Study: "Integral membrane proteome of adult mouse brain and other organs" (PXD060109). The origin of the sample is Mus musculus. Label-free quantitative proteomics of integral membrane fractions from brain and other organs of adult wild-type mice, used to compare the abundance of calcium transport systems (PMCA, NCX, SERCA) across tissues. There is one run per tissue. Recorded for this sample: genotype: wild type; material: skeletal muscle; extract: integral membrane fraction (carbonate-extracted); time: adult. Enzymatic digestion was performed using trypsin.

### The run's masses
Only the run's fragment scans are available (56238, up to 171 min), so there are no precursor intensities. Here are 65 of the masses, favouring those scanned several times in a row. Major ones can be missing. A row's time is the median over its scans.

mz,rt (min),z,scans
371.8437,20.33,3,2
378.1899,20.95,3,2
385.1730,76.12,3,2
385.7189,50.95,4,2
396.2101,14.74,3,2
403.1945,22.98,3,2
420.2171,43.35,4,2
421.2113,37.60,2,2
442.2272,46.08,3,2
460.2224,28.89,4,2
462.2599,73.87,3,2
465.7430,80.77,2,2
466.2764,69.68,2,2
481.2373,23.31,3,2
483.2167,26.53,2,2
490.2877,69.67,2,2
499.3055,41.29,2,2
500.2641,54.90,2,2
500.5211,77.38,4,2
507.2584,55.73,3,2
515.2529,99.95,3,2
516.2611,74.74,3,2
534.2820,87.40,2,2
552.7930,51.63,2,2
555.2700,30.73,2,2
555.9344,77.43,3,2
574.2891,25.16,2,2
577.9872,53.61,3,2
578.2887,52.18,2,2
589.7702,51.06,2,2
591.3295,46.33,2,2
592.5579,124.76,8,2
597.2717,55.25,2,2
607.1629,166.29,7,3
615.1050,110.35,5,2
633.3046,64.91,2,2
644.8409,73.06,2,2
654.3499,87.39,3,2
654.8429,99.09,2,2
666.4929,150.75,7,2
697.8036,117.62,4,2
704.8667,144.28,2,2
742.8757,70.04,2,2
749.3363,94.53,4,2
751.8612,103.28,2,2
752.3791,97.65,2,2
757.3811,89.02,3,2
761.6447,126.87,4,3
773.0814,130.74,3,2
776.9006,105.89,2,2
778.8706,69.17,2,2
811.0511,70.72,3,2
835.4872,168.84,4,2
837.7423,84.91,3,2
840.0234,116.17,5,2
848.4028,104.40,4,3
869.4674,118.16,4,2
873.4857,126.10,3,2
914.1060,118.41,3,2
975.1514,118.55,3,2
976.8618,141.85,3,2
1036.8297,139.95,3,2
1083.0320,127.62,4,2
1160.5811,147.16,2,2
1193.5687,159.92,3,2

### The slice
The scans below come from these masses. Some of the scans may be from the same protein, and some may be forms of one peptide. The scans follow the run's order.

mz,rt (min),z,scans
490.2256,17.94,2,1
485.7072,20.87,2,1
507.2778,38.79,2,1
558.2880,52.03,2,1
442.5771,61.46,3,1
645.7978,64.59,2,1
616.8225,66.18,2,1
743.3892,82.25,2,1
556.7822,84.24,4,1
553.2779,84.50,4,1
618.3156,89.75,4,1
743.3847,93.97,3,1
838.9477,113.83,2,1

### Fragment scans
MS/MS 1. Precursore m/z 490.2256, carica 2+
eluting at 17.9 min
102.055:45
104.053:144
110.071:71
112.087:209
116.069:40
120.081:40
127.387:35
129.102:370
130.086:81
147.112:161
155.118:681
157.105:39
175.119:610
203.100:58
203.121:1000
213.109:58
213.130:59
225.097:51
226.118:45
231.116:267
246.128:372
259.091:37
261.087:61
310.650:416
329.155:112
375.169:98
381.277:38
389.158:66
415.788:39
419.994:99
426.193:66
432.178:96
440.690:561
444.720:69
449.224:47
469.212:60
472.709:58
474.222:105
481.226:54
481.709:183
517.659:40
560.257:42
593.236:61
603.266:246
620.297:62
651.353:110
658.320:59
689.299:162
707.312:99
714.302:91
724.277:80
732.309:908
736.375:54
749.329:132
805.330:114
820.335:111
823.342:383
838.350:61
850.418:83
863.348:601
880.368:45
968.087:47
Sequence: VMEEC[+57.0215]RR
Posterior probability: 0.85
Other possibilities: something unlisted (prob. 0.15)
Assigned peaks: 102.055 immonium E, 104.053 immonium M, 112.087 immonium R-NH3, 175.119 y_1, 203.121 a_2, 213.109 b_2-H2O, 231.116 b_2, 259.091 internal EE, 310.650 y_4(2+), 375.169 y_5(2+), 432.178 y_6-NH3(2+), 440.690 y_6(2+), 474.222 y_3-NH3, 481.226 parent-H2O(2+), 481.709 parent-NH3(2+), 603.266 y_4-NH3, 620.297 y_4, 732.309 y_5-NH3, 749.329 y_5, 805.330 b_6, 863.348 y_6-NH3, 880.368 y_6

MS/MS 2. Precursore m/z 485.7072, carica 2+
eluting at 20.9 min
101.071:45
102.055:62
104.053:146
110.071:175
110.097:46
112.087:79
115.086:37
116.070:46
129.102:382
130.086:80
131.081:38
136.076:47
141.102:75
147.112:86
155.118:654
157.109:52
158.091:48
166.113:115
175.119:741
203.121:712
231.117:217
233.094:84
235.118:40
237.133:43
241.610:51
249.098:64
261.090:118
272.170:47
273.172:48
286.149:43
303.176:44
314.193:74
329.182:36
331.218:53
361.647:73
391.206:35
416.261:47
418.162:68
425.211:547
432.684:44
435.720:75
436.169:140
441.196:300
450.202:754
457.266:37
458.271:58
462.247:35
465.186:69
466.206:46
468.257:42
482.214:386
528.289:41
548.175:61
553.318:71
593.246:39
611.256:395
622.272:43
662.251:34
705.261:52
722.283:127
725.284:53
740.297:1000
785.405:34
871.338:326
Against scan 1, the neutral mass is about 9.04 Da lighter. Shared peaks include that scan's b_2 and y_1. Shifted by that mass, divided by the ion's charge: scan 1's y_4 to 611.256, y_5 to 740.297, y_6 to 871.338, y_6(2+) to 436.169.
Sequence: VMEEC[+47.9847]RR
Posterior probability: 0.90
Assigned peaks: 102.055 immonium E, 104.053 immonium M, 112.087 immonium R-NH3, 157.109 y_1-H2O, 158.091 y_1-NH3, 175.119 y_1, 203.121 a_2, 231.117 b_2, 233.094 internal ME-CO, 261.090 internal ME, 314.193 y_2-NH3, 331.218 y_2, 361.647 y_5-H2O(2+), 436.169 y_6(2+), 465.186 y_3-NH3, 482.214 y_3, 593.246 y_4-H2O, 611.256 y_4, 722.283 y_5-H2O, 740.297 y_5, 871.338 y_6

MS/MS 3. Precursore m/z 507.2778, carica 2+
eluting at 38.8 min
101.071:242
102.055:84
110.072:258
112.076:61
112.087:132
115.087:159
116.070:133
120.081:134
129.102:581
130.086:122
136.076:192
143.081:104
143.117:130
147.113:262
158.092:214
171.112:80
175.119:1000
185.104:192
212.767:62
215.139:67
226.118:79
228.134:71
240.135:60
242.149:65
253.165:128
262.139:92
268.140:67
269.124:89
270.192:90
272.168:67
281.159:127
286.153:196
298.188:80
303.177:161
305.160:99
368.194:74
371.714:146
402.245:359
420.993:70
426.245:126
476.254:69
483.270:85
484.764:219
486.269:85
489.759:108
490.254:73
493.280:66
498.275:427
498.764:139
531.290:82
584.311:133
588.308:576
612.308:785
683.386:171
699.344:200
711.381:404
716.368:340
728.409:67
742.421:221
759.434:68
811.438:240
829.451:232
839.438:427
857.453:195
Sequence: [+27.9949]-RLQGEVQR
Posterior probability: 0.85
Other possibilities: something unlisted (prob. 0.15)
Assigned peaks: 101.071 immonium Q, 102.055 immonium E, 112.087 immonium R-NH3, 158.092 y_1-NH3, 175.119 y_1, 185.104 b_1, 228.134 internal VQ, 242.149 internal LQ, 270.192 a_2, 281.159 b_2-NH3, 286.153 y_2-NH3, 298.188 b_2, 303.177 y_2, 402.245 y_3, 426.245 b_3, 483.270 b_4, 498.275 parent-H2O(2+), 498.764 parent-NH3(2+), 531.290 y_4, 588.308 y_5, 612.308 b_5, 683.386 a_6, 699.344 y_6-NH3, 711.381 b_6, 716.368 y_6, 811.438 y_7-H2O, 829.451 y_7, 839.438 b_7

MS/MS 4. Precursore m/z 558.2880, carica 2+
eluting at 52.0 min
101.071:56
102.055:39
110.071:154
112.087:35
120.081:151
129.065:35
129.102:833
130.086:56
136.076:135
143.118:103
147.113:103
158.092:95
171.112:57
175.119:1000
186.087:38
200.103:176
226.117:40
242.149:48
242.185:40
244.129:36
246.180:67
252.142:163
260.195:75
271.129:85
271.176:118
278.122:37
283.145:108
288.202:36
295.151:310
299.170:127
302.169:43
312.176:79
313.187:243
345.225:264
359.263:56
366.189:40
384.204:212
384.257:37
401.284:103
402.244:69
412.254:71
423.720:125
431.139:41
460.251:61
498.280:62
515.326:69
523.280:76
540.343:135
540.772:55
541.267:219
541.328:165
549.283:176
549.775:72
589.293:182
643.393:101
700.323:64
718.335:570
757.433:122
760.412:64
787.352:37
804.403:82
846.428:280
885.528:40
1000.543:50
Sequence: [+27.9949]-QLKEEDGLR
Posterior probability: 0.85
Other possibilities: something unlisted (prob. 0.15)
Assigned peaks: 101.071 immonium Q, 102.055 immonium E, 112.087 immonium R-NH3, 129.065 a_1, 143.118 internal GL-CO, 158.092 y_1-NH3, 171.112 internal GL, 175.119 y_1, 242.149 a_2, 242.185 internal LK, 271.176 y_2-NH3, 288.202 y_2, 295.151 y_5(2+), 345.225 y_3, 423.720 y_7(2+), 431.139 internal EEDG, 460.251 y_4, 549.283 parent-H2O(2+), 549.775 parent-NH3(2+), 589.293 y_5, 700.323 y_6-H2O, 718.335 y_6, 846.428 y_7

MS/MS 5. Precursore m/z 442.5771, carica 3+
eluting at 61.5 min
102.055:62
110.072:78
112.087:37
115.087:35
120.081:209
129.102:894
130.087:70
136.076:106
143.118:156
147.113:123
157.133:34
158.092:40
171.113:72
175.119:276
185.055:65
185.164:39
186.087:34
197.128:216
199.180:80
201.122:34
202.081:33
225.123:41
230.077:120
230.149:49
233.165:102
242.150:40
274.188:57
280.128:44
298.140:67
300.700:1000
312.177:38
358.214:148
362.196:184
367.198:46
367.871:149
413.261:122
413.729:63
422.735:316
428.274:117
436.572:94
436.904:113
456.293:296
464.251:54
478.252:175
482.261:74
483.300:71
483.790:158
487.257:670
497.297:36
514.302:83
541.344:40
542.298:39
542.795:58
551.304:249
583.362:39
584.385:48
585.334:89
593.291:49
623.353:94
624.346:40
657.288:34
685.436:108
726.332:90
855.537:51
Sequence: [-17.0265]-QLKEEDGLRVR
Posterior probability: 0.99
Assigned peaks: 102.055 immonium E, 112.087 immonium R-NH3, 143.118 internal GL-CO, 158.092 y_1-NH3, 171.113 internal GL, 175.119 y_1, 197.128 a_2, 225.123 b_2, 274.188 y_2, 300.700 y_5(2+), 358.214 y_6(2+), 367.871 y_9(3+), 413.261 y_3-NH3, 413.729 y_7-H2O(2+), 422.735 y_7(2+), 436.572 parent-H2O(3+), 436.904 parent-NH3(3+), 464.251 b_4-H2O, 478.252 y_8-H2O(2+), 482.261 b_4, 487.257 y_8(2+), 542.298 y_9-H2O(2+), 542.795 y_9-NH3(2+), 551.304 y_9(2+), 583.362 y_5-NH3, 593.291 b_5-H2O, 726.332 b_6

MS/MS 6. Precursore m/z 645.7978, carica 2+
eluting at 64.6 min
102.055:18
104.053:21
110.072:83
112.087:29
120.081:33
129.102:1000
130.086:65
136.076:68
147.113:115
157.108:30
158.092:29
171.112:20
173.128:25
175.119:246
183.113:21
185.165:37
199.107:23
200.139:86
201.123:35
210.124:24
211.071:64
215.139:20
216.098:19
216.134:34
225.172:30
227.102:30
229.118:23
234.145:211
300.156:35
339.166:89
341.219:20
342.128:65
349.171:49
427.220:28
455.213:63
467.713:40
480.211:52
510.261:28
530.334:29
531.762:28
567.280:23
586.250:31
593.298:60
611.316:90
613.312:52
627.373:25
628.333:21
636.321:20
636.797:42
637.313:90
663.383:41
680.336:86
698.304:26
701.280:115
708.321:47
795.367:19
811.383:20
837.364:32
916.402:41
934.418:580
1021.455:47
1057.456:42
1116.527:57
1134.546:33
Sequence: [+27.9949]-EAKPEDLMDSK
Posterior probability: 0.80
Other possibilities: something unlisted (prob. 0.20)
Assigned peaks: 102.055 immonium E, 104.053 immonium M, 129.102 y_1-H2O, 130.086 y_1-NH3, 147.113 y_1, 211.071 b_2-H2O, 216.134 y_2-H2O, 234.145 y_2, 339.166 b_3-H2O, 342.128 internal PED, 349.171 y_3, 455.213 internal PEDL, 467.713 y_8(2+), 480.211 y_4, 531.762 y_9(2+), 567.280 y_10(2+), 586.250 internal PEDLM, 593.298 y_5, 636.797 parent-H2O(2+), 698.304 b_6, 701.280 internal PEDLMD, 708.321 y_6, 811.383 b_7, 837.364 y_7, 916.402 y_8-H2O, 934.418 y_8, 1057.456 b_9, 1116.527 y_10-NH3

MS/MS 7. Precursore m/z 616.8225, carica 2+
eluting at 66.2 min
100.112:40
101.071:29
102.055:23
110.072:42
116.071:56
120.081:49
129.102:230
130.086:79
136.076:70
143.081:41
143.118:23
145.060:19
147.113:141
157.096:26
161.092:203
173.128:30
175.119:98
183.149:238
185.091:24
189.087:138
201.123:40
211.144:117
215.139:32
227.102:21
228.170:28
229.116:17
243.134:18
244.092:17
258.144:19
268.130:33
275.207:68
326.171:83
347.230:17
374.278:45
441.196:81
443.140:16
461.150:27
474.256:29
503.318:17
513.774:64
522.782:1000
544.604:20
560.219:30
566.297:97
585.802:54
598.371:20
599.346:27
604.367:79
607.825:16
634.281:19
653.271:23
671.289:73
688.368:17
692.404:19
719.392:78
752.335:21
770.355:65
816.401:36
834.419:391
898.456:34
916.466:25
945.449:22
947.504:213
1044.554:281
Sequence: TSPLDDTEVKK
Posterior probability: 0.99
Assigned peaks: 102.055 immonium E, 129.102 y_1-H2O, 130.086 y_1-NH3, 147.113 y_1, 157.096 internal SP-CO, 161.092 a_2, 183.149 internal PL-CO, 185.091 internal SP, 189.087 b_2, 201.123 internal LD-CO, 211.144 internal PL, 228.170 internal VK, 229.116 internal LD, 258.144 a_3, 268.130 b_3-H2O, 275.207 y_2, 326.171 internal PLD, 374.278 y_3, 441.196 internal PLDD, 461.150 internal DDTE, 474.256 y_8(2+), 503.318 y_4, 513.774 y_9-H2O(2+), 522.782 y_9(2+), 566.297 y_10(2+), 604.367 y_5, 671.289 internal PLDDTE, 719.392 y_6, 816.401 y_7-H2O, 834.419 y_7, 947.504 y_8, 1044.554 y_9

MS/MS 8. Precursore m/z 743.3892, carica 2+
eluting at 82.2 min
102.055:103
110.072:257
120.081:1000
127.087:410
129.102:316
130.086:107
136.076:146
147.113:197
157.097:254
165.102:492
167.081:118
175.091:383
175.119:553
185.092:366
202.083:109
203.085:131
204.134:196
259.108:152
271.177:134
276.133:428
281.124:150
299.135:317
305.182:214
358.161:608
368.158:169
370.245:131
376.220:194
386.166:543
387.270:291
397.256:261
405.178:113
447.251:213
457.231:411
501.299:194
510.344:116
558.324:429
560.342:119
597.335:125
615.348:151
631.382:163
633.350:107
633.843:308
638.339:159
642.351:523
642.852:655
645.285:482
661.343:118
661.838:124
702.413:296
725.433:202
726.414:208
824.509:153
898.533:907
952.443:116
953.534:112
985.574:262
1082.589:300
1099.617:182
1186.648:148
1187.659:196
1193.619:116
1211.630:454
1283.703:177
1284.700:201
Sequence: AMPSNSPVAALAATGK
Posterior probability: 0.99
Assigned peaks: 129.102 y_1-H2O, 130.086 y_1-NH3, 147.113 y_1, 175.091 a_2, 203.085 b_2, 204.134 y_2, 281.124 internal PSN-H2O, 299.135 internal PSN, 305.182 y_3, 376.220 y_4, 386.166 internal PSNS, 447.251 y_5, 560.342 y_6, 631.382 y_7, 633.350 y_14-H2O(2+), 633.843 y_14-NH3(2+), 642.351 y_14(2+), 642.852 y_14(2+) M+1, 702.413 y_8, 898.533 y_10, 985.574 y_11, 1082.589 y_12-NH3, 1099.617 y_12, 1186.648 y_13, 1187.659 y_13 M+1, 1283.703 y_14, 1284.700 y_14 M+1

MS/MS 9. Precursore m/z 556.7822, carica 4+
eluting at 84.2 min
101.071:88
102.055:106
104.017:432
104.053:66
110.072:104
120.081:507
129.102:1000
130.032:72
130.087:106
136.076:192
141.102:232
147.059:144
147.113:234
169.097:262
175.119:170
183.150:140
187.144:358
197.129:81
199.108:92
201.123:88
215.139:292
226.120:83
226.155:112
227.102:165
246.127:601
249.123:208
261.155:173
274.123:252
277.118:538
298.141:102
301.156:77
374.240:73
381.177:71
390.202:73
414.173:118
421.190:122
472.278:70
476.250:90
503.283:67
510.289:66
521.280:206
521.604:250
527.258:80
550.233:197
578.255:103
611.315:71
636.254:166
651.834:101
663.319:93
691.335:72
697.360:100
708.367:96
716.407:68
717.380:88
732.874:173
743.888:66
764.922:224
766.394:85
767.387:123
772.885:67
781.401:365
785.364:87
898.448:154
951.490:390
Sequence: C[+71.0371]VFELPAENAKPHDVEINK
Posterior probability: 0.75
Other possibilities: something unlisted (prob. 0.25)
Assigned peaks: 102.055 immonium E, 110.072 immonium H, 120.081 immonium F, 129.102 y_1-H2O, 130.087 y_1-NH3, 147.059 a_1, 147.113 y_1, 246.127 a_2, 261.155 y_2, 274.123 b_2, 298.141 internal PAE, 374.240 y_3, 390.202 internal FEL, 421.190 b_3, 476.250 y_8(2+), 503.283 y_4, 550.233 b_4, 578.255 internal PHDVE, 611.315 internal PAENAK, 663.319 b_5, 697.360 y_12(2+), 717.380 y_6, 732.874 y_13(2+), 772.885 y_14-NH3(2+), 781.401 y_14(2+), 951.490 y_8

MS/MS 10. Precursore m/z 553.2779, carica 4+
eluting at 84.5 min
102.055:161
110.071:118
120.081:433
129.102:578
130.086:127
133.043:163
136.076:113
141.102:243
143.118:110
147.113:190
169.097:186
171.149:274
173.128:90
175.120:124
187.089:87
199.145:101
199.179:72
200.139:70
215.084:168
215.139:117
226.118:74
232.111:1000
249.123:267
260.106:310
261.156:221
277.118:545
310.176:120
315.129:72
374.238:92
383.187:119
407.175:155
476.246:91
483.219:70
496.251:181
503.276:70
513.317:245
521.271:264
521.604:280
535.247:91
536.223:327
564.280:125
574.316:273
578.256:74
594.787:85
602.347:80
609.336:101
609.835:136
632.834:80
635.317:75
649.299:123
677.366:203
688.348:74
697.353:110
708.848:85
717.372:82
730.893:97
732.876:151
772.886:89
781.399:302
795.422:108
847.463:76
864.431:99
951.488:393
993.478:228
Sequence: C[+57.0215]VFELPAENAKPHDVEINK
Posterior probability: 0.99
Assigned peaks: 102.055 immonium E, 110.071 immonium H, 120.081 immonium F, 129.102 y_1-H2O, 130.086 y_1-NH3, 133.043 a_1, 141.102 internal PA-CO, 147.113 y_1, 169.097 internal PA, 200.139 internal AK, 232.111 a_2, 249.123 internal FE-CO, 260.106 b_2, 261.156 y_2, 277.118 internal FE, 315.129 internal AEN, 374.238 y_3, 407.175 b_3, 476.246 y_8(2+), 483.219 internal PAENA, 503.276 y_4, 521.271 y_14(3+), 521.604 y_14(3+) M+1, 536.223 b_4, 578.256 internal PHDVE, 602.347 y_5, 632.834 y_11(2+), 649.299 b_5, 688.348 y_12-H2O(2+), 697.353 y_12(2+), 717.372 y_6, 732.876 y_13(2+), 772.886 y_14-NH3(2+), 781.399 y_14(2+), 951.488 y_8

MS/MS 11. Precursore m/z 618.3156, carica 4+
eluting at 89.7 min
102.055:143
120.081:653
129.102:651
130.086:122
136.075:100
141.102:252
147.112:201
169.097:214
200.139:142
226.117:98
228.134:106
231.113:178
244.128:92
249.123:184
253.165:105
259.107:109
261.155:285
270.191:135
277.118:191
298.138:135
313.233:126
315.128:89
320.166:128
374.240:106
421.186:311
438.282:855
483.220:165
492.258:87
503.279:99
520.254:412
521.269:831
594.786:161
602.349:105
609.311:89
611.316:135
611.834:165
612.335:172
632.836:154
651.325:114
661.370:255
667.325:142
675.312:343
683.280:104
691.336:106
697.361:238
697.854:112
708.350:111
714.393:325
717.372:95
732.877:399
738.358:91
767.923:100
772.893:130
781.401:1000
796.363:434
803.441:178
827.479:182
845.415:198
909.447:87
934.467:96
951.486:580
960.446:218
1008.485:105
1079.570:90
Relative to scan 10, the neutral mass is about 260.15 Da heavier. Recurring here: scan 10's y_5, y_6, y_8, y_11(2+), y_12(2+), y_13(2+), y_14(2+) and y_14(3+). Shifted by that mass: scan 10's b_2 to 520.254 (b_4 here), b_3 to 667.325 (b_5 here), b_4 to 796.363 (b_6 here), b_5 to 909.447 (b_7 here).
Sequence: LRC[+47.9847]VFELPAENAKPHDVEINK
Posterior probability: 0.90
Assigned peaks: 102.055 immonium E, 120.081 immonium F, 129.102 y_1-H2O, 130.086 y_1-NH3, 141.102 internal PA-CO, 147.112 y_1, 169.097 internal PA, 200.139 internal AK, 228.134 internal IN, 244.128 y_2-NH3, 249.123 internal FE-CO, 253.165 b_2-NH3, 259.107 internal FE-H2O, 261.155 y_2, 270.191 b_2, 277.118 internal FE, 298.138 internal PAE, 315.128 internal AEN, 374.240 y_3, 421.186 b_3, 483.220 internal PAENA, 492.258 a_4, 503.279 y_4, 520.254 b_4, 521.269 y_14(3+), 594.786 b_10-H2O(2+), 602.349 y_5, 611.316 internal PAENAK, 632.836 y_11(2+), 667.325 b_5, 691.336 internal PHDVEI, 697.361 y_12(2+), 717.372 y_6, 732.877 y_13(2+), 772.893 y_14-NH3(2+), 781.401 y_14(2+), 796.363 b_6, 909.447 b_7, 934.467 y_8-NH3, 951.486 y_8, 1079.570 y_9

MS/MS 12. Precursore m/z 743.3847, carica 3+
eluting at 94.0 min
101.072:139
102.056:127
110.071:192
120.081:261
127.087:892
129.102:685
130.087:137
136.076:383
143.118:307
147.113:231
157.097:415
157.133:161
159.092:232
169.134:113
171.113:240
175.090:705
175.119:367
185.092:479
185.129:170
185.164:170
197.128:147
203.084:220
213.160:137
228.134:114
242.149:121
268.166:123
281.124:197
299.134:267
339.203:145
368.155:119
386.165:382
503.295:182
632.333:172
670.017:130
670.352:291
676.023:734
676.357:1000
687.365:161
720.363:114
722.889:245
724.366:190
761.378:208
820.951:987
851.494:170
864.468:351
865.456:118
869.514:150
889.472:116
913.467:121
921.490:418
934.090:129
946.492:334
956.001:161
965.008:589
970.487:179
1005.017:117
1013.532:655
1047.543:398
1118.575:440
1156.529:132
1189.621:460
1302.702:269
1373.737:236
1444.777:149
Relative to scan 8, this peptide measures about 742.37 Da heavier. Shared peaks include that scan's b_2. Moved by the same mass: that scan's y_1 to 889.472 (y_8 here), y_2 to 946.492 (y_9 here), y_3 to 1047.543 (y_10 here), y_4 to 1118.575 (y_11 here), y_5 to 1189.621 (y_12 here).
Sequence: AMPSNSPVAALAATGKEEGLSAR
Posterior probability: 0.99
Assigned peaks: 102.056 immonium E, 143.118 internal VA-CO, 157.097 internal PS-CO, 157.133 internal AL-CO, 169.134 internal PV-CO, 171.113 internal VA, 175.090 a_2, 175.119 y_1, 185.092 internal PS, 185.129 internal AL, 197.128 internal PV, 203.084 b_2, 242.149 internal VAA, 268.166 internal PVA, 281.124 internal PSN-H2O, 299.134 internal PSN, 339.203 internal PVAA, 386.165 internal PSNS, 503.295 y_5, 632.333 y_6, 676.023 y_21(3+), 676.357 y_21(3+) M+1, 687.365 y_14(2+), 722.889 y_15(2+), 761.378 y_7, 820.951 y_17(2+), 864.468 y_18(2+), 889.472 y_8, 921.490 y_19(2+), 946.492 y_9, 956.001 y_20-H2O(2+), 965.008 y_20(2+), 1005.017 y_21-NH3(2+), 1013.532 y_21(2+), 1047.543 y_10, 1118.575 y_11, 1189.621 y_12, 1302.702 y_13, 1373.737 y_14, 1444.777 y_15

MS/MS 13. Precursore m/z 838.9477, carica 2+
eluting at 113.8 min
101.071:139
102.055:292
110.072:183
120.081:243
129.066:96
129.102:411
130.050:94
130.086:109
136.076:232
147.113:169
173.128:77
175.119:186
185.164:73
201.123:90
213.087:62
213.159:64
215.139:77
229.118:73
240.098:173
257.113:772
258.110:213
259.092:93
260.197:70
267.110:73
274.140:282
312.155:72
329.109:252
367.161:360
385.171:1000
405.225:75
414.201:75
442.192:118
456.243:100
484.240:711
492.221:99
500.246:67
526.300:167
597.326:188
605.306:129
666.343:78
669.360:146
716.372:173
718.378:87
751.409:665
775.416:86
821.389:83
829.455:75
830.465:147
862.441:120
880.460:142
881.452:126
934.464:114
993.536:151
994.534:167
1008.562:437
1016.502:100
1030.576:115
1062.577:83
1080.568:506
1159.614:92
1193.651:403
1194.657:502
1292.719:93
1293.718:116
Sequence: [+27.9949]-VEQVLSLEPQHELK
Posterior probability: 0.85
Other possibilities: something unlisted (prob. 0.15)
Assigned peaks: 101.071 immonium Q, 102.055 immonium E, 110.072 immonium H, 129.102 y_1-H2O, 130.086 y_1-NH3, 147.113 y_1, 173.128 internal LS-CO, 185.164 internal VL-CO, 201.123 internal LS, 213.159 internal VL, 229.118 a_2, 240.098 internal EQ-H2O, 257.113 b_2, 258.110 internal EQ, 260.197 y_2, 267.110 internal HE, 367.161 b_3-H2O, 385.171 b_3, 456.243 a_4, 484.240 b_4, 492.221 internal EPQH, 526.300 y_4, 597.326 b_5, 605.306 internal PQHEL, 666.343 b_6-H2O, 751.409 y_6, 775.416 y_13(2+), 862.441 y_7-H2O, 880.460 y_7, 993.536 y_8, 994.534 y_8 M+1, 1080.568 y_9, 1193.651 y_10, 1194.657 y_10 M+1, 1292.719 y_11, 1293.718 y_11 M+1

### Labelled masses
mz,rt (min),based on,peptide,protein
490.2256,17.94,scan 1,VMEEC[+57.0215]RR,Vapb
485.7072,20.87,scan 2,VMEEC[+47.9847]RR,Vapb
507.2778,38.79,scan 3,[+27.9949]-RLQGEVQR,Vapb
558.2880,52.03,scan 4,[+27.9949]-QLKEEDGLR,Vapb
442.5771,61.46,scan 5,[-17.0265]-QLKEEDGLRVR,Vapb
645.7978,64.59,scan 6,[+27.9949]-EAKPEDLMDSK (uncertain),"Vapb, if the peptide is right"
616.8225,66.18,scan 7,TSPLDDTEVKK,Vapb
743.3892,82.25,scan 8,AMPSNSPVAALAATGK,Vapb
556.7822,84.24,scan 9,C[+71.0371]VFELPAENAKPHDVEINK (uncertain),"Vapb, if the peptide is right"
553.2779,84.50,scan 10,C[+57.0215]VFELPAENAKPHDVEINK,Vapb
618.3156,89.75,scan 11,LRC[+47.9847]VFELPAENAKPHDVEINK,Vapb
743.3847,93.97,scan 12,AMPSNSPVAALAATGKEEGLSAR,Vapb
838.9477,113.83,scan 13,[+27.9949]-VEQVLSLEPQHELK,Vapb

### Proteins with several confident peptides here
- Scans 1, 2, 3, 4, 5, 7, 8, 10, 11, 12 and 13: 10 peptides of Vesicle-associated membrane protein-associated protein B (Vapb, Q9QY76). These scans cover residues 4-17, 119-139, 158-182, 189-199 and 201-223 of its 243 residues. Scans 6 and 9 may belong here too.